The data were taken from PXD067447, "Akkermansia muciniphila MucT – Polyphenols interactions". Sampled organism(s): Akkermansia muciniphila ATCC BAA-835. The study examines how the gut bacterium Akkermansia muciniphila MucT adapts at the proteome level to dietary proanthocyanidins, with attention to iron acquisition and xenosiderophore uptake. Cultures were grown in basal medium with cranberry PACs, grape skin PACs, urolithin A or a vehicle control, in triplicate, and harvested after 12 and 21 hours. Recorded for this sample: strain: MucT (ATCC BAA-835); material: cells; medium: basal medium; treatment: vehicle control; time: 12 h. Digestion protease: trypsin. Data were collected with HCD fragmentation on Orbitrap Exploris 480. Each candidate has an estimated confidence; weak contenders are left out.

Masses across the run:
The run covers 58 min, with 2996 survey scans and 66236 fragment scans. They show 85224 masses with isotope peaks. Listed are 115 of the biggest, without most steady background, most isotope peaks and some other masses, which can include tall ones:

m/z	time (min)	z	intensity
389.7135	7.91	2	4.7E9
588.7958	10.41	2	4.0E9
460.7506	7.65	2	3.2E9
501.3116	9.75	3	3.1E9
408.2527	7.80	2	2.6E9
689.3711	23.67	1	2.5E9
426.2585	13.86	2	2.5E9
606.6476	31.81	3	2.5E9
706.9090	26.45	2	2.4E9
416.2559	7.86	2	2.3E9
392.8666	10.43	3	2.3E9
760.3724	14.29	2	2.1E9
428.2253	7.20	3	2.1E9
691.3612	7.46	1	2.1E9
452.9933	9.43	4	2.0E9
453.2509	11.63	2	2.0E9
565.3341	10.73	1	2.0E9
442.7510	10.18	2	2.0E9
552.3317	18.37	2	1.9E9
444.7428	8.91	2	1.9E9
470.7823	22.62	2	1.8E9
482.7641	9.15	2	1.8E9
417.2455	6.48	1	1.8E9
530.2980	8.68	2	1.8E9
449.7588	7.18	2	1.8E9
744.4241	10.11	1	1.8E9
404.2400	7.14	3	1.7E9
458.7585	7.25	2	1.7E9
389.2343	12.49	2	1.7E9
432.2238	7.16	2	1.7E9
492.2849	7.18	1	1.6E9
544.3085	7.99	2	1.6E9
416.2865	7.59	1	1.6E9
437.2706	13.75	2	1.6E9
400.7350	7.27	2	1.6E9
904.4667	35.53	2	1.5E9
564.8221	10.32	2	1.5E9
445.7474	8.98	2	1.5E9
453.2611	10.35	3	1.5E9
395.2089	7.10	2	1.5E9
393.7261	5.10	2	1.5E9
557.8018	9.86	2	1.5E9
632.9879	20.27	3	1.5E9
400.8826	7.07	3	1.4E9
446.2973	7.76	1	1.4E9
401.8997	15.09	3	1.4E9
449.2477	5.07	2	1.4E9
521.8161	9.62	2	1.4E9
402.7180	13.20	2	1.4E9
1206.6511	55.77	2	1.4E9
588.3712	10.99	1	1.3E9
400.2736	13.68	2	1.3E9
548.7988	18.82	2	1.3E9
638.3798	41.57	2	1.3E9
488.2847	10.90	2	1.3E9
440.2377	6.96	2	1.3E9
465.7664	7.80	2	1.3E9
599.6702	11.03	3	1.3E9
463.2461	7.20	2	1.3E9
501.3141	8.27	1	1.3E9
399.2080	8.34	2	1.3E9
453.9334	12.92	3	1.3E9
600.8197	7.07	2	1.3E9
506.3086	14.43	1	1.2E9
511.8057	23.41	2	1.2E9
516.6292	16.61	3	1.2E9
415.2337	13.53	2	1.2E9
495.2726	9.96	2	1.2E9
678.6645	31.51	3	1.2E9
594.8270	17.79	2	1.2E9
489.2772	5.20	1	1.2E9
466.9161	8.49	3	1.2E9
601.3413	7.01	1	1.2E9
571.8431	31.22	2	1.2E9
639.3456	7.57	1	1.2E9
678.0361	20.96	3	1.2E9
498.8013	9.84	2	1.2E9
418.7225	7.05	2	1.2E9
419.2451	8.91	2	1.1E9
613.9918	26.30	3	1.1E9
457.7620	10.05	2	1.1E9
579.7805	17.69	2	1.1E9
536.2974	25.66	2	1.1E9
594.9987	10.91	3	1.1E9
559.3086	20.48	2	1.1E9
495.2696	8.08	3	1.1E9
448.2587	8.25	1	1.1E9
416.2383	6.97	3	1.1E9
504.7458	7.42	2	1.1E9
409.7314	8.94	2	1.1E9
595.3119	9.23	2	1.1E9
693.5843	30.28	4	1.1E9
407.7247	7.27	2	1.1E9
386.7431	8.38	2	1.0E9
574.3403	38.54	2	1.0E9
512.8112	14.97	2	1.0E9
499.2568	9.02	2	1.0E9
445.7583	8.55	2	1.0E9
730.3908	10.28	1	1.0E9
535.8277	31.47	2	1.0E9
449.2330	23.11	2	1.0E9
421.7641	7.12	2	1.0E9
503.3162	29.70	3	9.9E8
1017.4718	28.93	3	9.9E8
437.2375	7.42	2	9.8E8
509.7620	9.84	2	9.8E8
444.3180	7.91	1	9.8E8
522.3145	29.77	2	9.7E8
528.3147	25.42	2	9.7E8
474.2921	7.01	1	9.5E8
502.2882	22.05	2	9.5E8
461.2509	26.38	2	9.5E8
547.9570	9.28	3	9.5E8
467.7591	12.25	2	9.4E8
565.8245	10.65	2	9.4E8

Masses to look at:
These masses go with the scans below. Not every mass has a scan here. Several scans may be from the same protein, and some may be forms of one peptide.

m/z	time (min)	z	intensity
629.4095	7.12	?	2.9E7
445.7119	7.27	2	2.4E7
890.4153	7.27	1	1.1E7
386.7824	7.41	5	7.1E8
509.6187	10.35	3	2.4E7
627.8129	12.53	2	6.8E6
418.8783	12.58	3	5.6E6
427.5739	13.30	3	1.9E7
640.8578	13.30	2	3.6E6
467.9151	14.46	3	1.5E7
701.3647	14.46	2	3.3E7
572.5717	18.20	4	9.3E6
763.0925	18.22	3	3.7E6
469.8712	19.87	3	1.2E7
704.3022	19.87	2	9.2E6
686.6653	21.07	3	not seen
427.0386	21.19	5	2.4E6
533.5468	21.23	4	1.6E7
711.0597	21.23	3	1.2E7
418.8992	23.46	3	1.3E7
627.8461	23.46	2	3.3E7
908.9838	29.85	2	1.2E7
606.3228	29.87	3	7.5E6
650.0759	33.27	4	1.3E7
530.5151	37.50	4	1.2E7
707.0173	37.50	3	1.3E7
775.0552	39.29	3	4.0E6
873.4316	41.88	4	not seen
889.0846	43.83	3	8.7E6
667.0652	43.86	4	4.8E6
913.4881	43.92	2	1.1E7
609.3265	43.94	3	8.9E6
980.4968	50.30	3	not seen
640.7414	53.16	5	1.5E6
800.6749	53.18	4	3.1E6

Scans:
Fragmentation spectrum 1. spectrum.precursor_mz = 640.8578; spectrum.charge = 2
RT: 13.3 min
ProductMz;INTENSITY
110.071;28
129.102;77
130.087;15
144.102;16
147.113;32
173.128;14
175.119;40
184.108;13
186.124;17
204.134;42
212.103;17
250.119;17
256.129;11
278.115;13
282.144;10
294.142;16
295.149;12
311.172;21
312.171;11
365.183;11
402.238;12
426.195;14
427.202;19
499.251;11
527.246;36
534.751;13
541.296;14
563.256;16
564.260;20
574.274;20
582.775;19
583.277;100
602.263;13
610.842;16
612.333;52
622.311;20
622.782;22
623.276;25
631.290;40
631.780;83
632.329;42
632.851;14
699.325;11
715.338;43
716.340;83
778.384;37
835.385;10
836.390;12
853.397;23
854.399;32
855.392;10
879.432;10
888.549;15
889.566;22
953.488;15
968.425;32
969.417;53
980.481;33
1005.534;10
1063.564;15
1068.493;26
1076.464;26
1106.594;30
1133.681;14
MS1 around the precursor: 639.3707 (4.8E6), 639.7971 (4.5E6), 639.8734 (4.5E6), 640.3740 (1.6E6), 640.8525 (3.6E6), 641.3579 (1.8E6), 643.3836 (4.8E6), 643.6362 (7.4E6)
Best candidate: SIGERAEILHR
Chance of being right: 60%
Close rivals: something unlisted [40%]
Peaks accounted for: [(110.071, "H immonium"), (173.128, "a2"), (175.119, "y1"), (295.149, "y2-NH3"), (1063.564, "y9-NH3"), (1106.594, "b10")]

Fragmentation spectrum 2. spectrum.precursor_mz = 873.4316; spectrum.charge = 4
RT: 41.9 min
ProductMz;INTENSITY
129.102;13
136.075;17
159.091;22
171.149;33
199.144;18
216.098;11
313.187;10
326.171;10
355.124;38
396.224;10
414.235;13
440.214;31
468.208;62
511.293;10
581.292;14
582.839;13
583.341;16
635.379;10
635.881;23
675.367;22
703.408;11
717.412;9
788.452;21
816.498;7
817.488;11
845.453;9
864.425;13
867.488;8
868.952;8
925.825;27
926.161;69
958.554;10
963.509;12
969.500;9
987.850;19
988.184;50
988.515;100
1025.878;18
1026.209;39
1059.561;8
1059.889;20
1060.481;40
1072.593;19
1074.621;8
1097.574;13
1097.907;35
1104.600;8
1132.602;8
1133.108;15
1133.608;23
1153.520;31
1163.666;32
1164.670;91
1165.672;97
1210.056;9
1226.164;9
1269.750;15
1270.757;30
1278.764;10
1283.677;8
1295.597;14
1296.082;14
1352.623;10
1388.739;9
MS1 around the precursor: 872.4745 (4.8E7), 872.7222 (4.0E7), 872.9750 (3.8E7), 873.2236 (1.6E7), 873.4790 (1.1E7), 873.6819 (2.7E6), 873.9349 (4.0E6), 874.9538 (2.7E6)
Best candidate: DAFANERDTDWSLRQNAEWINGLIAAEKEK
Chance of being right: 60%
Close rivals: something unlisted [40%]
Peaks accounted for: [(129.102, "y1-H2O"), (159.091, "W immonium"), (675.367, "y6"), (788.452, "y7"), (958.554, "y9"), (1060.481, "b18++"), (1072.593, "y10"), (1153.520, "b19++"), (1210.056, "b20++"), (1295.597, "b22++")]
Further peaks fit a co-eluting peptide: VVNTLGEPIDGKGPIEAEAYYPVEKIASGIISR, 4+, precursor 872.22. Ions: b2 199.144, b3 313.187, b4 414.235, y7 703.408, y8 816.498, y12 1269.750

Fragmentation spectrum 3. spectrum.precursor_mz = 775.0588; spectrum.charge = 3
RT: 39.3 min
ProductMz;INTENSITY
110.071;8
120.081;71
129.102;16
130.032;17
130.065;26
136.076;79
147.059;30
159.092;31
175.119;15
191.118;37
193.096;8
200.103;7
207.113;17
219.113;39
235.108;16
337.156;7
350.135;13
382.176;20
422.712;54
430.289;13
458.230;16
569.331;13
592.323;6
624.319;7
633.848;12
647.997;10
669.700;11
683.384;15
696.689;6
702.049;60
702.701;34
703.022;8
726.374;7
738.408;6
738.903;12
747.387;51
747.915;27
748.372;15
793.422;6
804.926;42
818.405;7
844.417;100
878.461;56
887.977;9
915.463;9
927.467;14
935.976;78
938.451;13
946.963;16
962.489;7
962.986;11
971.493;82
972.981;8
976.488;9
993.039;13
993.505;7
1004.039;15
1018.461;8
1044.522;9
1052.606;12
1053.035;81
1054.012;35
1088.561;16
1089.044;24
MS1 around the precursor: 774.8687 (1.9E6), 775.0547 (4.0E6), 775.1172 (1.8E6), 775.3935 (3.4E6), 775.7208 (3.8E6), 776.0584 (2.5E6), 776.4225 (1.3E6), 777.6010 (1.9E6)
Best candidate: FAYADFDQVEHALVTADRVR
Chance of being right: 90%
Close rivals: none
Peaks accounted for: [(110.071, "H immonium"), (120.081, "F immonium"), (136.076, "Y immonium"), (175.119, "y1"), (191.118, "a2"), (207.113, "AY-CO internal"), (219.113, "b2"), (235.108, "AY internal"), (350.135, "YAD internal"), (382.176, "b3"), (430.289, "y3"), (569.331, "y10++"), (633.848, "y11++"), (647.997, "y17+++"), (683.384, "y12++"), (738.408, "y13-H2O++"), (738.903, "y13-NH3++"), (804.926, "y14++"), (878.461, "y15++"), (927.467, "y16-NH3++"), (935.976, "y16++"), (962.489, "y17-H2O++"), (962.986, "y17-NH3++"), (971.493, "y17++"), (1053.035, "y18++")]

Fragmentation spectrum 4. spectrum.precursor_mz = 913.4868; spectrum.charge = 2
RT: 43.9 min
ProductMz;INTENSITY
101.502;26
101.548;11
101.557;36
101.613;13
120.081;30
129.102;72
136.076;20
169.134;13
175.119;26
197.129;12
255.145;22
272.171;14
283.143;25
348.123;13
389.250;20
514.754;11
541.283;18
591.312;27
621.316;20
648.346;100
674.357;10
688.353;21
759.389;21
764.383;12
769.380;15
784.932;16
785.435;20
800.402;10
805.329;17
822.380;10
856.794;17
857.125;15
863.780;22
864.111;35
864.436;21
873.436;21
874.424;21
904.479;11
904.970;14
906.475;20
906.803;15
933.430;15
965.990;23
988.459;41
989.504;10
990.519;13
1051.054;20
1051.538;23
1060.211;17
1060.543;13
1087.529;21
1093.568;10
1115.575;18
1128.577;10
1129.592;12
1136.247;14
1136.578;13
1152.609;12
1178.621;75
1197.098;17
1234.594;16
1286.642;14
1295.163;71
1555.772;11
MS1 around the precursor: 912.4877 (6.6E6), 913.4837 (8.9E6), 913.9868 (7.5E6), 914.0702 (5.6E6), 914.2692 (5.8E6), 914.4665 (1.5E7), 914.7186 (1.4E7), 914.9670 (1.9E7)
Best candidate: GAELFRYLLDGYGVPR
Chance of being right: 90%
Close rivals: none
Peaks accounted for: [(120.081, "F immonium"), (136.076, "Y immonium"), (175.119, "y1"), (255.145, "y2-NH3"), (272.171, "y2"), (648.346, "y6"), (674.357, "b6"), (769.380, "b14-NH3++"), (784.932, "y13++"), (785.435, "y13++ M+1"), (904.479, "p-H2O++"), (904.970, "p-NH3++"), (1152.609, "y10"), (1178.621, "b10")]
Further peaks fit a co-eluting peptide: FYPGEKKNDPEFAKSLLGNATLFVNDAFGTAHR, 4+, precursor 914.46. Ions: y5 541.283, y6 688.353, y7 759.389, y9 988.459, y10 1087.529, y11 1234.594

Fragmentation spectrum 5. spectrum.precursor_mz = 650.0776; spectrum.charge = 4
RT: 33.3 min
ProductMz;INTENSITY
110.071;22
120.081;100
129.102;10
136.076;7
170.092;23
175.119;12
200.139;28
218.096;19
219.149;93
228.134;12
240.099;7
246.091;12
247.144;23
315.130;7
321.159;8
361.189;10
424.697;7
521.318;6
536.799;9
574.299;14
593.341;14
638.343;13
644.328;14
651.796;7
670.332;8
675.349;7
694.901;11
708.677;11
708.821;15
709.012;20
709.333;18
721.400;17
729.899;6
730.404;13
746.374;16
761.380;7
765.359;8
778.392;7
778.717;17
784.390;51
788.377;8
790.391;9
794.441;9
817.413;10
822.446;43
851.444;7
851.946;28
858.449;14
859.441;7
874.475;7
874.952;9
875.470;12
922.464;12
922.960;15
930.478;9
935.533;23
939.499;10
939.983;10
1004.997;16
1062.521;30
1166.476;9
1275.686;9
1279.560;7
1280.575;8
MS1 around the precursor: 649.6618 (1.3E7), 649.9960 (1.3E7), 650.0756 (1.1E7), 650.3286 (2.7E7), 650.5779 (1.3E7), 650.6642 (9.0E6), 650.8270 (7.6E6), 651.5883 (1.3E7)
Best candidate: FVNLDMEEYRDLHLTAEAFKR
Chance of being right: 99%
Close rivals: none
Peaks accounted for: [(110.071, "H immonium"), (120.081, "F immonium"), (136.076, "Y immonium"), (175.119, "y1"), (200.139, "NL-CO internal"), (219.149, "a2"), (228.134, "NL internal"), (247.144, "b2"), (361.189, "b3"), (521.318, "y4"), (536.799, "y9++"), (593.341, "y10++"), (670.332, "y16+++"), (708.677, "y17+++"), (709.012, "y17+++ M+1"), (721.400, "y6"), (746.374, "y18+++"), (784.390, "y19+++"), (817.413, "y20+++"), (822.446, "y7"), (874.952, "y14++"), (930.478, "y15-H2O++"), (935.533, "y8"), (1004.997, "y16++"), (1062.521, "y17++"), (1279.560, "b10-H2O"), (1280.575, "b10-NH3")]

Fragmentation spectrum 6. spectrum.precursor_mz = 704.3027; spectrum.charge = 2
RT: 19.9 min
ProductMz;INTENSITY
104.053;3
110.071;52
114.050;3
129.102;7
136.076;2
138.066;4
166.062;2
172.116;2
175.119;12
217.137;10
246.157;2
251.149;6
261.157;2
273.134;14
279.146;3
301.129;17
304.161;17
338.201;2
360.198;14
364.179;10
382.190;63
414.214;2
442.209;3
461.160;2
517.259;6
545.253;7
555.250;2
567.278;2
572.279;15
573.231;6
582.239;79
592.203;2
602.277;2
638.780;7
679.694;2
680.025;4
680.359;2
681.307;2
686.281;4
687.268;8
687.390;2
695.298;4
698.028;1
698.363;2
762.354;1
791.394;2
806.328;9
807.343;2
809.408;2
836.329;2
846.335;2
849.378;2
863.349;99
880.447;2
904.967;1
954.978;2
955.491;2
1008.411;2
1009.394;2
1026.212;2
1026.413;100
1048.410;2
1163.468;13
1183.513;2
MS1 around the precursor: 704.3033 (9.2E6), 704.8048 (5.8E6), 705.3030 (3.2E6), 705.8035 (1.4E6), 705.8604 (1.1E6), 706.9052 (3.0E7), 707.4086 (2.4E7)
Best candidate: MLHYGCMPDNAR
Chance of being right: 99%
Close rivals: none
Peaks accounted for: [(104.053, "M immonium"), (110.071, "H immonium"), (136.076, "Y immonium"), (175.119, "y1"), (217.137, "a2"), (246.157, "y2"), (251.149, "LH internal"), (273.134, "HY-CO internal"), (301.129, "HY internal"), (360.198, "y3"), (364.179, "b3-H2O"), (382.190, "b3"), (414.214, "LHY internal"), (461.160, "HYGC internal"), (517.259, "a4"), (545.253, "b4"), (555.250, "y5-NH3"), (572.279, "y5"), (573.231, "y10-H2O++"), (582.239, "y10++"), (602.277, "b5"), (638.780, "y11++"), (687.268, "b6-H2O"), (695.298, "p-H2O++"), (806.328, "y7"), (836.329, "b7"), (863.349, "y8"), (1008.411, "y9-H2O"), (1009.394, "y9-NH3"), (1026.413, "y9"), (1048.410, "b9"), (1163.468, "y10")]

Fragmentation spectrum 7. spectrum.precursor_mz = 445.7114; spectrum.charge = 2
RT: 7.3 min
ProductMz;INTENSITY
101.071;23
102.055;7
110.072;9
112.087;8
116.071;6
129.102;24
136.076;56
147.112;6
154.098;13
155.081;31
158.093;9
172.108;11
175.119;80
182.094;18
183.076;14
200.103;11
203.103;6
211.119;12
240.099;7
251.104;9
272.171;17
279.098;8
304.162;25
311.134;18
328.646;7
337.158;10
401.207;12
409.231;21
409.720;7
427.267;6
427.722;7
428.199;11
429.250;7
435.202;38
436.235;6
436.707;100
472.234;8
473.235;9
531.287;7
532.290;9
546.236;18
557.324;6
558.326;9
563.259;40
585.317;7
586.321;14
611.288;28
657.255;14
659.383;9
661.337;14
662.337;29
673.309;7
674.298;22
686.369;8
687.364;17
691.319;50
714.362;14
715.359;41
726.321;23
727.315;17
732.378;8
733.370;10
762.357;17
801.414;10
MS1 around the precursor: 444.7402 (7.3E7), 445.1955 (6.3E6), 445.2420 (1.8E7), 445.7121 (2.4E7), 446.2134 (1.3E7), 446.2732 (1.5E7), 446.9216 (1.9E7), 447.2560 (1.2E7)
Best candidate: QAQQMER
Chance of being right: 99%
Close rivals: none
Peaks accounted for: [(101.071, "a1"), (102.055, "E immonium"), (112.087, "R-NH3 immonium"), (158.093, "y1-NH3"), (172.108, "a2"), (175.119, "y1"), (182.094, "b2-H2O"), (183.076, "b2-NH3"), (200.103, "b2"), (304.162, "y2"), (311.134, "b3-NH3"), (337.158, "y5-H2O++"), (435.202, "y3"), (436.707, "p-H2O++"), (546.236, "y4-NH3"), (563.259, "y4"), (673.309, "y5-H2O"), (674.298, "y5-NH3"), (691.319, "y5"), (762.357, "y6")]

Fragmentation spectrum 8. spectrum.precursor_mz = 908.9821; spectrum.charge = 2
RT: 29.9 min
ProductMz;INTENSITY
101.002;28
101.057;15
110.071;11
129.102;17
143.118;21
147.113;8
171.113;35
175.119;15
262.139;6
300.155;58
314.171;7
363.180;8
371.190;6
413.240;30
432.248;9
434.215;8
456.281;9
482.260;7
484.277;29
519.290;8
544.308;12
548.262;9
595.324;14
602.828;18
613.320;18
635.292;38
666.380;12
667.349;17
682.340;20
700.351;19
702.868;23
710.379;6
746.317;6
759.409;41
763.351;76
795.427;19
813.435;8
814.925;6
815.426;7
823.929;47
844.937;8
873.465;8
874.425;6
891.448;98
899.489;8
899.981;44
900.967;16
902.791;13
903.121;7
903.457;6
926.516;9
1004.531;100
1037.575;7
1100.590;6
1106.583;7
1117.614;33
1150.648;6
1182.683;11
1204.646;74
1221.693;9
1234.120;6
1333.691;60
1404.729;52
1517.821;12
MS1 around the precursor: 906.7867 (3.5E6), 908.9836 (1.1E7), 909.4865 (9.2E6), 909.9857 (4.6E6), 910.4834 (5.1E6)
Best candidate: AVELAESILKQSNAGMR
Chance of being right: 99%
Close rivals: none
Peaks accounted for: [(143.118, "a2"), (171.113, "b2"), (175.119, "y1"), (300.155, "b3"), (314.171, "ELA internal"), (363.180, "y3"), (413.240, "b4"), (434.215, "y4"), (456.281, "a5"), (484.277, "b5"), (548.262, "y5"), (602.828, "y11++"), (613.320, "b6"), (635.292, "y6"), (667.349, "y12++"), (682.340, "b7-H2O"), (700.351, "b7"), (702.868, "y13++"), (759.409, "y14++"), (763.351, "y7"), (795.427, "b8-H2O"), (813.435, "b8"), (814.925, "y15-H2O++"), (815.426, "y15-H2O++ M+1"), (823.929, "y15++"), (873.465, "y16++"), (874.425, "y8-NH3"), (891.448, "y8"), (899.981, "p-H2O++"), (926.516, "b9"), (1004.531, "y9"), (1100.590, "y10-NH3"), (1117.614, "y10"), (1182.683, "b11"), (1204.646, "y11"), (1333.691, "y12"), (1404.729, "y13"), (1517.821, "y14")]

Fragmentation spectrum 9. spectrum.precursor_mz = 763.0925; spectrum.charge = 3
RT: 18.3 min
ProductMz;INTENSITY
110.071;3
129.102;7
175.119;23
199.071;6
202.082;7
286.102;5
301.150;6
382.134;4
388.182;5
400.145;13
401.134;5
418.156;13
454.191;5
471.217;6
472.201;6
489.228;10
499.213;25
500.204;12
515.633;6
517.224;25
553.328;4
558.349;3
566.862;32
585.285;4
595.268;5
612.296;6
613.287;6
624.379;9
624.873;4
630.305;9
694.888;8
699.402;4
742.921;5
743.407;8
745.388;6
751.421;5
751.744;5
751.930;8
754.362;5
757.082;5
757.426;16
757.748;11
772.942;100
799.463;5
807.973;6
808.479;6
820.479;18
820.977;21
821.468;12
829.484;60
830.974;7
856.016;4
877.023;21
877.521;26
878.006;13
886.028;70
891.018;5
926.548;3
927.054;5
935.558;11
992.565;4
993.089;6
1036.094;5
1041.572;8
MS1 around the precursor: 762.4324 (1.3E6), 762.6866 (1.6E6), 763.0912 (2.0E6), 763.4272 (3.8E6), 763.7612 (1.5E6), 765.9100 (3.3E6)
Best candidate: ESSNVILPAEDGKLRPHLRR
Chance of being right: 90%
Close rivals: none
Peaks accounted for: [(110.071, "H immonium"), (175.119, "y1"), (199.071, "b2-H2O"), (202.082, "SN internal"), (286.102, "b3-H2O"), (301.150, "SNV internal"), (388.182, "SSNV internal"), (400.145, "b4-H2O"), (401.134, "b4-NH3"), (418.156, "b4"), (489.228, "a5"), (499.213, "b5-H2O"), (500.204, "b5-NH3"), (517.224, "b5"), (558.349, "y9-NH3++"), (566.862, "y9++"), (612.296, "b6-H2O"), (613.287, "b6-NH3"), (624.379, "y10++"), (630.305, "b6"), (757.082, "p-H2O+++"), (757.426, "p-NH3+++"), (772.942, "y13++"), (820.479, "y14-H2O++"), (820.977, "y14-NH3++"), (829.484, "y14++"), (877.023, "y15-H2O++"), (877.521, "y15-NH3++"), (886.028, "y15++"), (926.548, "y16-H2O++"), (927.054, "y16-NH3++"), (935.558, "y16++"), (1036.094, "y18++")]

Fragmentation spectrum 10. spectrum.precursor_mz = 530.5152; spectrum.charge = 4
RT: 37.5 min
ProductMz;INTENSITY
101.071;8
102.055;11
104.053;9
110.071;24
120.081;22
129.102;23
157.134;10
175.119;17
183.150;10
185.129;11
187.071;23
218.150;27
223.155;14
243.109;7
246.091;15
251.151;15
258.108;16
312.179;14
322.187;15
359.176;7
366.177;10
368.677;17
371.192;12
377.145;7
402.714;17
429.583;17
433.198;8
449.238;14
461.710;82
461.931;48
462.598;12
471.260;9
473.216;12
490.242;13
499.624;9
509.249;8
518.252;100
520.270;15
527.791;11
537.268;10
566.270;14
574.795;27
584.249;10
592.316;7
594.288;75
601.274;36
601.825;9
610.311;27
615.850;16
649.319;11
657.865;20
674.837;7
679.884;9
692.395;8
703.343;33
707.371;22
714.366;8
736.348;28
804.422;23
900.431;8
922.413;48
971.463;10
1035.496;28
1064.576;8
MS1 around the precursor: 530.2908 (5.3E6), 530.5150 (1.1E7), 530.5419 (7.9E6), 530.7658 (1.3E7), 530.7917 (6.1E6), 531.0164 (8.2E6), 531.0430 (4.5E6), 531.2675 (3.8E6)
Best candidate: MNINQLGEAILGESEAHHR
Chance of being right: 99%
Close rivals: none
Peaks accounted for: [(101.071, "Q immonium"), (102.055, "E immonium"), (104.053, "M immonium"), (110.071, "H immonium"), (157.134, "AI-CO internal"), (175.119, "y1"), (185.129, "AI internal"), (187.071, "GE internal"), (243.109, "NQ internal"), (246.091, "b2"), (258.108, "GEA internal"), (312.179, "y2"), (359.176, "b3"), (368.677, "y6++"), (371.192, "LGEA internal"), (433.198, "y7++"), (449.238, "y3"), (461.710, "y8++"), (473.216, "b4"), (509.249, "y9-H2O++"), (518.252, "y9++"), (520.270, "y4"), (566.270, "y10-NH3++"), (574.795, "y10++"), (584.249, "b5-NH3"), (601.274, "b5"), (610.311, "y11++"), (649.319, "y5"), (674.837, "y12++"), (703.343, "y13++"), (714.366, "b6"), (736.348, "y6"), (900.431, "b8"), (922.413, "y8"), (971.463, "b9"), (1035.496, "y9")]
Further peaks fit a co-eluting peptide: HIDDKGFIKFLPLGGFDAK, 4+, precursor 530.29. Ions: y2 218.150, b2 251.151, b3 366.177, y5 537.268, y6 594.288, y7 707.371, y8 804.422, y10 1064.576

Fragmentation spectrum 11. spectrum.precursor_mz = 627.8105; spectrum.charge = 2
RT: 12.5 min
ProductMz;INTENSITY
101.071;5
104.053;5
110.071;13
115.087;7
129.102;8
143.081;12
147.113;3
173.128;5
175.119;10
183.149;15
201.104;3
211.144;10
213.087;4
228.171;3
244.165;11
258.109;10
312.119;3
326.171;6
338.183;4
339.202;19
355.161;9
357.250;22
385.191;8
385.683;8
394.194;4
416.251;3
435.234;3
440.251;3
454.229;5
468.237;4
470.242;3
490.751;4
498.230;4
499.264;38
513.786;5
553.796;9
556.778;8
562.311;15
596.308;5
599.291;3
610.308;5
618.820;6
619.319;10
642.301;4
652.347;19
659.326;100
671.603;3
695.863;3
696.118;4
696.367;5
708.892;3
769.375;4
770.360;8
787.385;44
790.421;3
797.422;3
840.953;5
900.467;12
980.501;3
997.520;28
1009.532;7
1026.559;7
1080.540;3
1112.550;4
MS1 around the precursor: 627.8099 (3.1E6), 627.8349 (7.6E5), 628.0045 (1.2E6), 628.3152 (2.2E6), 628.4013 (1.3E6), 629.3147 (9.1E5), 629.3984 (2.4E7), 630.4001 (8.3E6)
Best candidate: AADPIQPSHYR
Chance of being right: 90%
Close rivals: none
Peaks accounted for: [(101.071, "Q immonium"), (110.071, "H immonium"), (115.087, "a2"), (143.081, "b2"), (175.119, "y1"), (183.149, "PI-CO internal"), (211.144, "PI internal"), (213.087, "DP internal"), (258.109, "b3"), (326.171, "DPI internal"), (338.183, "y2"), (339.202, "PIQ internal"), (355.161, "b4"), (385.191, "y6-H2O++"), (385.683, "y6-NH3++"), (394.194, "y6++"), (454.229, "DPIQ internal"), (490.751, "y8-NH3++"), (499.264, "y8++"), (556.778, "y9++"), (596.308, "b6"), (642.301, "y5-NH3"), (659.326, "y5"), (769.375, "y6-H2O"), (770.360, "y6-NH3"), (787.385, "y6"), (900.467, "y7"), (980.501, "y8-NH3"), (997.520, "y8"), (1112.550, "y9")]

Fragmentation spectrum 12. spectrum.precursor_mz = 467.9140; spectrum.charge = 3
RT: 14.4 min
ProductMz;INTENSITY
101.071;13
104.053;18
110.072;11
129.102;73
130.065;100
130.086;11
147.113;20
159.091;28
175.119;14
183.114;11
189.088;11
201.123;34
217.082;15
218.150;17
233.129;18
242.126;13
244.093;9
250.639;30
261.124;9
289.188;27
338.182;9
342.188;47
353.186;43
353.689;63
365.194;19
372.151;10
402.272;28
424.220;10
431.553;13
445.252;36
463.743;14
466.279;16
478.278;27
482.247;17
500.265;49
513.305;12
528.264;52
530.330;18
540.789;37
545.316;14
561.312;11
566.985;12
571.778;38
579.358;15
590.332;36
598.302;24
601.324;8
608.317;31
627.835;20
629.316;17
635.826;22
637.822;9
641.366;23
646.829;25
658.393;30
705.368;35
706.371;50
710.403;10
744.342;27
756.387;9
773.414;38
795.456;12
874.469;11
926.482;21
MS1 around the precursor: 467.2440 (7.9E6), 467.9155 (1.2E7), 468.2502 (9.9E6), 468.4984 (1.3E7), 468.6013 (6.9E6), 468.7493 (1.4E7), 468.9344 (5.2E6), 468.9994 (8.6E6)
Best candidate: RGQWTDQQLAAK
Chance of being right: 99%
Close rivals: none
Peaks accounted for: [(101.071, "Q immonium"), (129.102, "y1-H2O"), (130.086, "y1-NH3"), (147.113, "y1"), (159.091, "W immonium"), (201.123, "y2-NH3"), (218.150, "y2"), (289.188, "y3"), (342.188, "b3"), (372.151, "DQQ internal"), (402.272, "y4"), (513.305, "y5-NH3"), (528.264, "b4"), (530.330, "y5"), (601.324, "a5"), (629.316, "b5"), (641.366, "y6-NH3"), (658.393, "y6"), (744.342, "b6"), (756.387, "y7-NH3"), (773.414, "y7"), (874.469, "y8")]
Further peaks fit a co-eluting peptide: HGVALTPDGPMHIKNQR, 4+, precursor 468.50. Ions: y1 175.119, b4 365.194, b5 478.278, y4 545.316, y6 795.456

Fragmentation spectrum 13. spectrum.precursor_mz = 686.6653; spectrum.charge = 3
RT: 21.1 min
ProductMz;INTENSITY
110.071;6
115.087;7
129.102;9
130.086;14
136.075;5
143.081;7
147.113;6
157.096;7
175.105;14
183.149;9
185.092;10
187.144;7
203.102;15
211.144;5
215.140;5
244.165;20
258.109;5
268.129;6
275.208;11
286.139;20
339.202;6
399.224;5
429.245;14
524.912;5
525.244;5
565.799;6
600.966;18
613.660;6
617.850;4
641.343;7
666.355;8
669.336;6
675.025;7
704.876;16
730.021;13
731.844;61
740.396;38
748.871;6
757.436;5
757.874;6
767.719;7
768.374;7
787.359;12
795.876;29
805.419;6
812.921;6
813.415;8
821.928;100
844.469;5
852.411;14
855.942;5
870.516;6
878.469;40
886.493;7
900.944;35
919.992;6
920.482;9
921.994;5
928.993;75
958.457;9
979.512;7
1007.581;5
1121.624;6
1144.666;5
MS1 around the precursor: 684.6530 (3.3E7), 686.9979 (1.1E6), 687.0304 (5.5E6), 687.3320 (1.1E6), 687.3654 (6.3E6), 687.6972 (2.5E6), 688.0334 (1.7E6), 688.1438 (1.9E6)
Compared with scan 11, the neutral mass is about 803.37 Da heavier. The peaks in common include scan 11's b2 and b3. Moved by the same mass, divided by the ion's charge: scan 11's y6++ to 795.876 (y13++ here), y8++ to 900.944 (y15++ here), y9++ to 958.457 (y16++ here).
Best candidate: AADPIQPSHYRDAFANER
Chance of being right: 90%
Close rivals: none
Peaks accounted for: [(110.071, "H immonium"), (115.087, "a2"), (136.075, "Y immonium"), (143.081, "b2"), (258.109, "b3"), (339.202, "PIQ internal"), (600.966, "y15+++"), (731.844, "y12++"), (787.359, "y13-NH3++"), (795.876, "y13++"), (852.411, "y14++"), (900.944, "y15++"), (958.457, "y16++")]

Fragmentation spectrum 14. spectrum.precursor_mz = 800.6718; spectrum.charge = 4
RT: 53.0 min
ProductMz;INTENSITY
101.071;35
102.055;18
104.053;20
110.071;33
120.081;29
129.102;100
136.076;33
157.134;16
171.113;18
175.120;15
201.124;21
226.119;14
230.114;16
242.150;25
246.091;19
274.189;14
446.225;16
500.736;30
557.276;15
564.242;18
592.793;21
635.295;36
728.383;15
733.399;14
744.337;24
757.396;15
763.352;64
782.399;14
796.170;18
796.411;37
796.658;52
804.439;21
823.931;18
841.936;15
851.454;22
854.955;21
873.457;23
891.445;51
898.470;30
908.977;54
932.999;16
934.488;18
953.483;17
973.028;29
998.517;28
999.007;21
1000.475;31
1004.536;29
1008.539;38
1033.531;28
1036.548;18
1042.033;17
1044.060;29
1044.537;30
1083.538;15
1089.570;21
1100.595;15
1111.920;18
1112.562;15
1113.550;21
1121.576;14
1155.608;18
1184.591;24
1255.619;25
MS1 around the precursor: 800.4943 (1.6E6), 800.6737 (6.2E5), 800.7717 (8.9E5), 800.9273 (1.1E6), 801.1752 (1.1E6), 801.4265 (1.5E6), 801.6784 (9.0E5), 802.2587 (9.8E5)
Compared with scan 8, this peptide measures about 1382.71 Da heavier. The peaks in common include that scan's y1, y6, y7, y8, y9, y15++ and y16++.
Best candidate: RGQWTDQQLAAKAVELAESILKQSNAGMR
Chance of being right: 99%
Close rivals: none
Peaks accounted for: [(101.071, "Q immonium"), (102.055, "E immonium"), (104.053, "M immonium"), (171.113, "AV internal"), (175.120, "y1"), (201.124, "SI internal"), (242.150, "QL internal"), (446.225, "y8++"), (500.736, "b8++"), (557.276, "b9++"), (592.793, "b10++"), (635.295, "y6"), (744.337, "b6"), (763.352, "y7"), (796.170, "p-H2O++++"), (796.411, "p-NH3++++"), (796.658, "p-NH3++++ M+1"), (823.931, "y15++"), (841.936, "b15++"), (873.457, "y16++"), (891.445, "y8"), (898.470, "b16++"), (908.977, "y17++"), (953.483, "y26+++"), (973.028, "y18++"), (998.517, "b18++"), (1000.475, "b8"), (1004.536, "y9"), (1008.539, "y19++"), (1033.531, "b19-NH3++"), (1042.033, "b19++"), (1044.060, "y20++"), (1089.570, "b20-H2O++"), (1100.595, "y21++"), (1113.550, "b9"), (1184.591, "b10"), (1255.619, "b11")]

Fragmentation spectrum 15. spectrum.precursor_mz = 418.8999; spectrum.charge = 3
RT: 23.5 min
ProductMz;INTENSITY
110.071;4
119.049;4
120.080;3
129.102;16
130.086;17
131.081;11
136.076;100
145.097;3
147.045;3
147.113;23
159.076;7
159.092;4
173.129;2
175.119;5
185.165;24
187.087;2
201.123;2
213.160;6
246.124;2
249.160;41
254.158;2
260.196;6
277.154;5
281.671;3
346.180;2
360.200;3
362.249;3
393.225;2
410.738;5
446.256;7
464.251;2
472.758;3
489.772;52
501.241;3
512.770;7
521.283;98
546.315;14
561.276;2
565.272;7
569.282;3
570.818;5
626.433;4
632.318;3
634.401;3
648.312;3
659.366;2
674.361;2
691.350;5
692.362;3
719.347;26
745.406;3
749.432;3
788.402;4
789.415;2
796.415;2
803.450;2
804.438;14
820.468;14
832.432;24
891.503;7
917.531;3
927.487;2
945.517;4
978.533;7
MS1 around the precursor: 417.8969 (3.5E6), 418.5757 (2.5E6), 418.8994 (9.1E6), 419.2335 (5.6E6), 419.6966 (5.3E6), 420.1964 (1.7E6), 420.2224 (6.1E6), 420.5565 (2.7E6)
Best candidate: YLSAADRFAIK
Chance of being right: 99%
Close rivals: none
Peaks accounted for: [(120.080, "F immonium"), (129.102, "y1-H2O"), (130.086, "y1-NH3"), (131.081, "SA-CO internal"), (136.076, "Y immonium"), (147.113, "y1"), (159.076, "SA internal"), (173.129, "LS-CO internal"), (201.123, "LS internal"), (249.160, "a2"), (260.196, "y2"), (277.154, "b2"), (346.180, "b3-H2O"), (410.738, "y7++"), (446.256, "y8++"), (489.772, "y9++"), (546.315, "y10++"), (634.401, "y5"), (749.432, "y6"), (820.468, "y7"), (891.503, "y8"), (978.533, "y9")]

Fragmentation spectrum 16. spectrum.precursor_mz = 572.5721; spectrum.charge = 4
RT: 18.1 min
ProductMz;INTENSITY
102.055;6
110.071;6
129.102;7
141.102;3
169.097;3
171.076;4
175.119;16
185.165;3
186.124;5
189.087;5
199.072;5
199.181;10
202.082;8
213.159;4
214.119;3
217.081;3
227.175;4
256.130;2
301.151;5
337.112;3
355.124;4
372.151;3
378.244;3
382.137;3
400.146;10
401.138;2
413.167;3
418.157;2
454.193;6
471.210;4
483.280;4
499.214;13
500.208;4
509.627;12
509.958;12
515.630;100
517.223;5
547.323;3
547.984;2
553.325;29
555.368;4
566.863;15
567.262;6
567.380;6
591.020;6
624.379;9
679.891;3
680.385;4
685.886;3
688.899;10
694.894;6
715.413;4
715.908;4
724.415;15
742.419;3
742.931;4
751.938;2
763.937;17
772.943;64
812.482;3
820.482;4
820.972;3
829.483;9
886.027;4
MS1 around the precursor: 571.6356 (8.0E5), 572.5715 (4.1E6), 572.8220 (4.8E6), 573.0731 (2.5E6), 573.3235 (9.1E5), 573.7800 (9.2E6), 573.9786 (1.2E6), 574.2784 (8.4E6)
The same neutral mass as scan 9, at another charge and at about the same time. Shared peaks include that scan's b4, b5, y1, y9++, y10++, y13++, y14++ and y15++.
Best candidate: ESSNVILPAEDGKLRPHLRR
Chance of being right: 99%
Close rivals: none
Peaks accounted for: [(102.055, "a1"), (110.071, "H immonium"), (141.102, "PA-CO internal"), (169.097, "PA internal"), (175.119, "y1"), (185.165, "VI-CO internal"), (186.124, "GK internal"), (189.087, "a2"), (199.072, "b2-H2O"), (199.181, "IL-CO internal"), (202.082, "SN internal"), (213.159, "VI internal"), (214.119, "NV internal"), (217.081, "b2"), (227.175, "IL internal"), (301.151, "SNV internal"), (378.244, "y9+++"), (400.146, "b4-H2O"), (413.167, "PAED internal"), (418.157, "b4"), (483.280, "y12+++"), (499.214, "b5-H2O"), (515.630, "y13+++"), (517.223, "b5"), (553.325, "y14+++"), (566.863, "y9++"), (591.020, "y15+++"), (624.379, "y10++"), (679.891, "y11-H2O++"), (680.385, "y11-NH3++"), (688.899, "y11++"), (715.413, "y12-H2O++"), (715.908, "y12-NH3++"), (724.415, "y12++"), (763.937, "y13-H2O++"), (772.943, "y13++"), (820.482, "y14-H2O++"), (820.972, "y14-NH3++"), (829.483, "y14++"), (886.027, "y15++")]

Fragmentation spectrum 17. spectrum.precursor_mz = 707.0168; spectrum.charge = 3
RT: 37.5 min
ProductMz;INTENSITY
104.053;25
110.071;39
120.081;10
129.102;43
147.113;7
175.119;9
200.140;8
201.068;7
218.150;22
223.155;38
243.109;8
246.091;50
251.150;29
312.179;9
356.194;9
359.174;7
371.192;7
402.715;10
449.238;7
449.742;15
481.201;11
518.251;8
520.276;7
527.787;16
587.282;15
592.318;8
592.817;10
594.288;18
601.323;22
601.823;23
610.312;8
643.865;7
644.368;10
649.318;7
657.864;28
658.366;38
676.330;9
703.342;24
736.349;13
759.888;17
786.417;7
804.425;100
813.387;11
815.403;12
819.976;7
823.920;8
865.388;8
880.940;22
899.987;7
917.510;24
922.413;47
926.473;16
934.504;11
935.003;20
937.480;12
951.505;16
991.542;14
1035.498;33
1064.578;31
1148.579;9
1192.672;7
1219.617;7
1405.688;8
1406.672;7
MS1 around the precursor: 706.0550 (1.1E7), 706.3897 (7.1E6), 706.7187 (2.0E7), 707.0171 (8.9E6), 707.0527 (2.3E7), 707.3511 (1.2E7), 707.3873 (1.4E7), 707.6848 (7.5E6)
The same neutral mass as scan 10, at another charge and at about the same time. Shared peaks include that scan's y4, y5, y6, y8, y9, y9++, y11++ and y13++.
Best candidate: MNINQLGEAILGESEAHHR
Chance of being right: 99%
Close rivals: none
Peaks accounted for: [(104.053, "M immonium"), (110.071, "H immonium"), (175.119, "y1"), (246.091, "b2"), (312.179, "y2"), (356.194, "INQ internal"), (359.174, "b3"), (371.192, "LGEA internal"), (449.238, "y3"), (518.251, "y9++"), (520.276, "y4"), (610.312, "y11++"), (649.318, "y5"), (703.342, "y13++"), (736.349, "y6"), (759.888, "y14++"), (815.403, "y15-NH3++"), (823.920, "y15++"), (865.388, "y7"), (880.940, "y16++"), (922.413, "y8"), (937.480, "y17++"), (1035.498, "y9"), (1148.579, "y10"), (1219.617, "y11"), (1405.688, "y13")]
Further peaks fit a co-eluting peptide: HIDDKGFIKFLPLGGFDAK, 3+, precursor 706.72. Ions: y1 147.113, y2 218.150, b2 251.150, b4 481.201, y6 594.288, y8 804.425, b7 813.387, y9 917.510, b8 926.473, y10 1064.578, y11 1192.672

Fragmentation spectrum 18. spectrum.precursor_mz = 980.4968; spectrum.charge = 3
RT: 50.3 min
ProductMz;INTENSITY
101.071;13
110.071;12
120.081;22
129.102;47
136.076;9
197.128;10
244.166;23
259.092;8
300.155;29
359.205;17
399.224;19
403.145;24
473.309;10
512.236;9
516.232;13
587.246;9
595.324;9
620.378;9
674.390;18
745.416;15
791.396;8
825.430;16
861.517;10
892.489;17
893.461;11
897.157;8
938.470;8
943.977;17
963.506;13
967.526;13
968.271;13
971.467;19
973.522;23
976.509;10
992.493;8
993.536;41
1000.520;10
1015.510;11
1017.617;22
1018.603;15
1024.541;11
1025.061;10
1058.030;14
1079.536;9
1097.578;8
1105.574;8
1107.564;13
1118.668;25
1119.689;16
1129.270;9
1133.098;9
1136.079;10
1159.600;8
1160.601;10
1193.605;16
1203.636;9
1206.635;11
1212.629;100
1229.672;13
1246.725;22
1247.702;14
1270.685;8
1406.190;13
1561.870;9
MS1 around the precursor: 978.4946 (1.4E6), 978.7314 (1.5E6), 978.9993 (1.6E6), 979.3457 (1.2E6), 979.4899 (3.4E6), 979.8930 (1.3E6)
Best candidate: SGEEIPLVIDGEEITTNLWGVGRDPSR
Chance of being right: 60%
Close rivals: something unlisted [40%]
Peaks accounted for: [(359.205, "y3"), (403.145, "b4"), (516.232, "b5"), (825.430, "b8"), (943.977, "y17++"), (992.493, "y18-H2O++"), (1058.030, "y19++"), (1107.564, "y20++"), (1203.636, "y22-H2O++"), (1212.629, "y22++")]

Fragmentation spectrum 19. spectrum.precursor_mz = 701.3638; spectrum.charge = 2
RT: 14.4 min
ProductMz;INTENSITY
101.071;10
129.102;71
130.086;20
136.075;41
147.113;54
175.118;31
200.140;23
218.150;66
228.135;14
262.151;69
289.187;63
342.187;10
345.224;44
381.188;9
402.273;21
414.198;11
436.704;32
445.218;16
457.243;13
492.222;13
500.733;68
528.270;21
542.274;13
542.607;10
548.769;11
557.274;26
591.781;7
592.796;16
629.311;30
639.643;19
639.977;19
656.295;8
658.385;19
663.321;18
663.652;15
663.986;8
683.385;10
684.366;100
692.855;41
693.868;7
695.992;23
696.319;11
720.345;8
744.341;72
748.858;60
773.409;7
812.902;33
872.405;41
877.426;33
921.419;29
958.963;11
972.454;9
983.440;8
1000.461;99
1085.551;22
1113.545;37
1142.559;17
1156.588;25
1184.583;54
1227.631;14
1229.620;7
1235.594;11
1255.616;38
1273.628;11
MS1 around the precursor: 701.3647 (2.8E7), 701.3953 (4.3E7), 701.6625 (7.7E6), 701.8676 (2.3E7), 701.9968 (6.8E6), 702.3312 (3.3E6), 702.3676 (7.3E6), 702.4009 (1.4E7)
The same neutral mass as scan 12, at another charge and at about the same time. Recurring here: that scan's b5, b6, y1, y2, y3, y4, y6 and y7.
Best candidate: RGQWTDQQLAAK
Chance of being right: 99%
Close rivals: none
Peaks accounted for: [(101.071, "Q immonium"), (129.102, "y1-H2O"), (130.086, "y1-NH3"), (147.113, "y1"), (200.140, "y2-H2O"), (218.150, "y2"), (289.187, "y3"), (342.187, "b3"), (402.273, "y4"), (436.704, "b7++"), (492.222, "b8-NH3++"), (500.733, "b8++"), (528.270, "b4"), (548.769, "b9-NH3++"), (557.274, "b9++"), (592.796, "b10++"), (629.311, "b5"), (658.385, "y6"), (692.855, "p-NH3++"), (744.341, "b6"), (773.409, "y7"), (872.405, "b7"), (983.440, "b8-NH3"), (1000.461, "b8"), (1085.551, "a9"), (1113.545, "b9"), (1156.588, "a10"), (1184.583, "b10"), (1255.616, "b11")]

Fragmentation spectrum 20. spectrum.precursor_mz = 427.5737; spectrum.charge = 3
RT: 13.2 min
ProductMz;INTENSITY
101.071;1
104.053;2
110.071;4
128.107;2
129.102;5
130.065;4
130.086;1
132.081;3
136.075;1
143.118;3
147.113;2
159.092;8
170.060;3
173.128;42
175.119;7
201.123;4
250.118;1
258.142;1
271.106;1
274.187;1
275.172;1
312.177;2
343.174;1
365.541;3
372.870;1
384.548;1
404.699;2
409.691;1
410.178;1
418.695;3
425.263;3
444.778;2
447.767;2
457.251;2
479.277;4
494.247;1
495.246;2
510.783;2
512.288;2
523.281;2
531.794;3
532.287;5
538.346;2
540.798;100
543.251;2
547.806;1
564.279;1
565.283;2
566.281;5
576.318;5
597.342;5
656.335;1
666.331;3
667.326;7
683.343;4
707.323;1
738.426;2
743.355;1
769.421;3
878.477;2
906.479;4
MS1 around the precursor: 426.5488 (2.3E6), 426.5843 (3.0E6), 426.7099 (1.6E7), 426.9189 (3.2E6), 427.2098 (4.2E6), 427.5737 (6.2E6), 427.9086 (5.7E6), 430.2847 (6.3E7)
Best candidate: SIGERAEILHR
Chance of being right: 99%
Close rivals: none
Peaks accounted for: [(110.071, "H immonium"), (173.128, "a2"), (175.119, "y1"), (201.123, "b2"), (258.142, "b3"), (312.177, "y2"), (343.174, "GER internal"), (425.263, "y3"), (447.767, "y7++"), (512.288, "y8++"), (531.794, "y9-H2O++"), (532.287, "y9-NH3++"), (538.346, "y4"), (540.798, "y9++"), (597.342, "y10++"), (738.426, "y6")]

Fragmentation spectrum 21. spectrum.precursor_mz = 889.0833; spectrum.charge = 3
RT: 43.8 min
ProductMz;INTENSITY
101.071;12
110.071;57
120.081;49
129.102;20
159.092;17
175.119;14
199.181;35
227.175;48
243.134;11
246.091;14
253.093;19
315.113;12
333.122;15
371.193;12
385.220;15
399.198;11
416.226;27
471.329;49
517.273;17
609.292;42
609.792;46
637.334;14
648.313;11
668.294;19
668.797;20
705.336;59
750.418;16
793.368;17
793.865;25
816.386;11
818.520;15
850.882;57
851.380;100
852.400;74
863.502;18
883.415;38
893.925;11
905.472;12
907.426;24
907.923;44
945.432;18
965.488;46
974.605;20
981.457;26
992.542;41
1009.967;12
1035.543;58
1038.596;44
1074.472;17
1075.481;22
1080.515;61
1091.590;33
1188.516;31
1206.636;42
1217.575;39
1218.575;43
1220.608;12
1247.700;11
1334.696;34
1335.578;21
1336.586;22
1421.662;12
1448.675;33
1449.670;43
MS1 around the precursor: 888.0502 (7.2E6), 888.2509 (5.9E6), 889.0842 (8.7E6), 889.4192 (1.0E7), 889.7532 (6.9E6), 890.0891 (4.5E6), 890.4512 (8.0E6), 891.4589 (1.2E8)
Best candidate: RLDENTSEENFLHDLFGMTPGSR
Chance of being right: 99%
Close rivals: none
Peaks accounted for: [(110.071, "H immonium"), (120.081, "F immonium"), (175.119, "y1"), (253.093, "HD internal"), (385.220, "b3"), (399.198, "y4-NH3"), (416.226, "y4"), (517.273, "y5"), (609.292, "y11++"), (609.792, "y11++ M+1"), (648.313, "y6"), (668.294, "b11++"), (668.797, "b11++ M+1"), (705.336, "y7"), (793.368, "b13++"), (793.865, "b13++ M+1"), (816.386, "b7"), (850.882, "b14++"), (851.380, "b14++ M+1"), (852.400, "y8"), (883.415, "p-NH3+++"), (907.426, "b15++"), (907.923, "b15++ M+1"), (945.432, "b8"), (965.488, "y9"), (1074.472, "b9"), (1075.481, "b9 M+1"), (1080.515, "y10"), (1188.516, "b10"), (1217.575, "y11"), (1218.575, "y11 M+1"), (1335.578, "b11"), (1336.586, "b11 M+1"), (1448.675, "b12"), (1449.670, "b12 M+1")]

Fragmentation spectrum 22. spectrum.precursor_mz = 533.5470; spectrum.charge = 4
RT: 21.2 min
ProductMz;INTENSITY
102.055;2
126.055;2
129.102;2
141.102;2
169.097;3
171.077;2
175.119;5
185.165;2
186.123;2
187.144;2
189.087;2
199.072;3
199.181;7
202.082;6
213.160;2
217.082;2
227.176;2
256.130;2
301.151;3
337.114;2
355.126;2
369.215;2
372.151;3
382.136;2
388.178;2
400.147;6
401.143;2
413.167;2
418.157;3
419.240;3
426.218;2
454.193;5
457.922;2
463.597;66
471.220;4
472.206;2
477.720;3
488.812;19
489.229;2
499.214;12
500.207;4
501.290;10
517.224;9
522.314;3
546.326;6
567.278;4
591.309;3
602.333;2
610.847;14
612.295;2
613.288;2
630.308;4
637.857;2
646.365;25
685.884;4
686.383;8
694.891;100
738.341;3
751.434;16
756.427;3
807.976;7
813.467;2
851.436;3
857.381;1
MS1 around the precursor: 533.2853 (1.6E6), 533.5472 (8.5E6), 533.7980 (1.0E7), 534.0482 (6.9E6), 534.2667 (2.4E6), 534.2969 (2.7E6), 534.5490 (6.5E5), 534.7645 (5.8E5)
Compared with scan 9, the neutral mass is about 156.10 Da lighter. Shared peaks include that scan's b4, b5, b6 and y1. Moved by the same mass, divided by the ion's charge: that scan's y9++ to 488.812 (y8++ here), y10++ to 546.326 (y9++ here), y13++ to 694.891 (y12++ here), y14++ to 751.434 (y13++ here), y15++ to 807.976 (y14++ here).
Best candidate: ESSNVILPAEDGKLRPHLR
Chance of being right: 99%
Close rivals: none
Peaks accounted for: [(102.055, "a1"), (141.102, "PA-CO internal"), (169.097, "PA internal"), (175.119, "y1"), (185.165, "VI-CO internal"), (186.123, "GK internal"), (189.087, "a2"), (199.072, "b2-H2O"), (199.181, "IL-CO internal"), (202.082, "SN internal"), (213.160, "VI internal"), (217.082, "b2"), (227.176, "IL internal"), (301.151, "SNV internal"), (400.147, "b4-H2O"), (413.167, "PAED internal"), (418.157, "b4"), (463.597, "y12+++"), (488.812, "y8++"), (489.229, "a5"), (499.214, "b5-H2O"), (501.290, "y13+++"), (517.224, "b5"), (522.314, "y4"), (546.326, "y9++"), (602.333, "y10-NH3++"), (610.847, "y10++"), (612.295, "b6-H2O"), (613.288, "b6-NH3"), (630.308, "b6"), (637.857, "y11-NH3++"), (646.365, "y11++"), (685.884, "y12-H2O++"), (686.383, "y12-NH3++"), (694.891, "y12++"), (751.434, "y13++"), (807.976, "y14++")]

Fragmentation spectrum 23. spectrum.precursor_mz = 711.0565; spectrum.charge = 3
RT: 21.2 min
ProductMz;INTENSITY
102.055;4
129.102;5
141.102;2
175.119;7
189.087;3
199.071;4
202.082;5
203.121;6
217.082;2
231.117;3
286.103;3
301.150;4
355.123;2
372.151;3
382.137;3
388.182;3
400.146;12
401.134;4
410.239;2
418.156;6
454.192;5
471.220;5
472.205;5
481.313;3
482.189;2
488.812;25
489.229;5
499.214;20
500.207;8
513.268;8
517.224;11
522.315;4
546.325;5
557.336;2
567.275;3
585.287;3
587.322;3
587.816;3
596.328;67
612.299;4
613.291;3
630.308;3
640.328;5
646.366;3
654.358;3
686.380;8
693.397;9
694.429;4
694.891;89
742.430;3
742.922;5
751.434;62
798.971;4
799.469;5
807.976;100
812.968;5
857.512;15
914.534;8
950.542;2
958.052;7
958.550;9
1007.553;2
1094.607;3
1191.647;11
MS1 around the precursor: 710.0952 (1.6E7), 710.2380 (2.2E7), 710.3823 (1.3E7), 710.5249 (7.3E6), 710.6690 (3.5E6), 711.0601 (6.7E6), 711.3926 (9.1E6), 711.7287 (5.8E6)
The same neutral mass as scan 22, in a different charge state and at about the same time. The peaks in common include scan 22's y1, y4, y8++, y9++, y11++, y12++, y13++ and y14++.
Best candidate: ESSNVILPAEDGKLRPHLR
Chance of being right: 99%
Close rivals: none
Peaks accounted for: [(102.055, "a1"), (175.119, "y1"), (189.087, "a2"), (199.071, "b2-H2O"), (202.082, "SN internal"), (217.082, "b2"), (286.103, "b3-H2O"), (301.150, "SNV internal"), (388.182, "SSNV internal"), (400.146, "b4-H2O"), (401.134, "b4-NH3"), (418.156, "b4"), (488.812, "y8++"), (489.229, "a5"), (499.214, "b5-H2O"), (517.224, "b5"), (522.315, "y4"), (546.325, "y9++"), (612.299, "b6-H2O"), (630.308, "b6"), (646.366, "y11++"), (686.380, "y12-NH3++"), (694.891, "y12++"), (742.430, "y13-H2O++"), (742.922, "y13-NH3++"), (751.434, "y13++"), (798.971, "y14-H2O++"), (799.469, "y14-NH3++"), (807.976, "y14++"), (857.512, "y15++"), (914.534, "y16++"), (958.052, "y17++"), (958.550, "y17++ M+1")]

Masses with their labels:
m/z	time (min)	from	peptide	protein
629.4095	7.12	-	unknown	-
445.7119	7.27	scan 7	QAQQMER	L-glutamate gamma-semialdehyde dehydrogenase (B2UPA5)
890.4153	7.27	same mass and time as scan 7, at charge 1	QAQQMER	L-glutamate gamma-semialdehyde dehydrogenase (B2UPA5)
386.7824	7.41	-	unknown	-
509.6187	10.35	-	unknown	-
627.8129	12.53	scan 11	AADPIQPSHYR	L-glutamate gamma-semialdehyde dehydrogenase (B2UPA5)
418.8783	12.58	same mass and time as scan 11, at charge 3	AADPIQPSHYR	L-glutamate gamma-semialdehyde dehydrogenase (B2UPA5)
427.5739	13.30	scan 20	SIGERAEILHR	L-glutamate gamma-semialdehyde dehydrogenase (B2UPA5)
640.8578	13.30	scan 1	SIGERAEILHR (uncertain)	L-glutamate gamma-semialdehyde dehydrogenase (B2UPA5), if the peptide is right
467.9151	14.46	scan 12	RGQWTDQQLAAK	L-glutamate gamma-semialdehyde dehydrogenase (B2UPA5)
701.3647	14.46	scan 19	RGQWTDQQLAAK	L-glutamate gamma-semialdehyde dehydrogenase (B2UPA5)
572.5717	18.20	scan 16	ESSNVILPAEDGKLRPHLRR	L-glutamate gamma-semialdehyde dehydrogenase (B2UPA5)
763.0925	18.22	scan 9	ESSNVILPAEDGKLRPHLRR	L-glutamate gamma-semialdehyde dehydrogenase (B2UPA5)
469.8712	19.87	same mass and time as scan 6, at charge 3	MLHYGCMPDNAR	L-glutamate gamma-semialdehyde dehydrogenase (B2UPA5)
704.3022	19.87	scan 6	MLHYGCMPDNAR	L-glutamate gamma-semialdehyde dehydrogenase (B2UPA5)
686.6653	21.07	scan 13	AADPIQPSHYRDAFANER	L-glutamate gamma-semialdehyde dehydrogenase (B2UPA5)
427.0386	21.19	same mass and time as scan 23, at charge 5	ESSNVILPAEDGKLRPHLR	L-glutamate gamma-semialdehyde dehydrogenase (B2UPA5)
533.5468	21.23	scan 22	ESSNVILPAEDGKLRPHLR	L-glutamate gamma-semialdehyde dehydrogenase (B2UPA5)
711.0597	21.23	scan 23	ESSNVILPAEDGKLRPHLR	L-glutamate gamma-semialdehyde dehydrogenase (B2UPA5)
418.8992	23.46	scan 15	YLSAADRFAIK	L-glutamate gamma-semialdehyde dehydrogenase (B2UPA5)
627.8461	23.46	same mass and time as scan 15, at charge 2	YLSAADRFAIK	L-glutamate gamma-semialdehyde dehydrogenase (B2UPA5)
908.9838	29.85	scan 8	AVELAESILKQSNAGMR	L-glutamate gamma-semialdehyde dehydrogenase (B2UPA5)
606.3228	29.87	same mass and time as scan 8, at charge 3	AVELAESILKQSNAGMR	L-glutamate gamma-semialdehyde dehydrogenase (B2UPA5)
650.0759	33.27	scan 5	FVNLDMEEYRDLHLTAEAFKR	L-glutamate gamma-semialdehyde dehydrogenase (B2UPA5)
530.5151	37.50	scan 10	MNINQLGEAILGESEAHHR	L-glutamate gamma-semialdehyde dehydrogenase (B2UPA5)
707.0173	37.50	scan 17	MNINQLGEAILGESEAHHR	L-glutamate gamma-semialdehyde dehydrogenase (B2UPA5)
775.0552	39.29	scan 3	FAYADFDQVEHALVTADRVR	L-glutamate gamma-semialdehyde dehydrogenase (B2UPA5)
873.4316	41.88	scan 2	DAFANERDTDWSLRQNAEWINGLIAAEKEK (uncertain)	L-glutamate gamma-semialdehyde dehydrogenase (B2UPA5), if the peptide is right
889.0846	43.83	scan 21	RLDENTSEENFLHDLFGMTPGSR	L-glutamate gamma-semialdehyde dehydrogenase (B2UPA5)
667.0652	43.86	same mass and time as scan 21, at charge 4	RLDENTSEENFLHDLFGMTPGSR	L-glutamate gamma-semialdehyde dehydrogenase (B2UPA5)
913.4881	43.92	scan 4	GAELFRYLLDGYGVPR	L-glutamate gamma-semialdehyde dehydrogenase (B2UPA5)
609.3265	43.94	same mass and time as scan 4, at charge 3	GAELFRYLLDGYGVPR	L-glutamate gamma-semialdehyde dehydrogenase (B2UPA5)
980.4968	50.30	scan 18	SGEEIPLVIDGEEITTNLWGVGRDPSR (uncertain)	L-glutamate gamma-semialdehyde dehydrogenase (B2UPA5), if the peptide is right
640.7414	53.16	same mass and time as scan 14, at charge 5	RGQWTDQQLAAKAVELAESILKQSNAGMR	L-glutamate gamma-semialdehyde dehydrogenase (B2UPA5)
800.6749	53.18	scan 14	RGQWTDQQLAAKAVELAESILKQSNAGMR	L-glutamate gamma-semialdehyde dehydrogenase (B2UPA5)

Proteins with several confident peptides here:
- Scans 3, 4, 5, 6, 7, 8, 9, 10, 11, 12, 13, 14, 15, 16, 17, 19, 20, 21, 22 and 23: 16 peptides of L-glutamate gamma-semialdehyde dehydrogenase (Amuc_2066, B2UPA5). These scans cover residues 15-43, 49-55, 82-108, 132-151, 159-177, 243-263, 348-359, 434-456, 486-503, 561-580 and 587-597 of its 1193 residues. Scans 1, 2 and 18 may belong here too.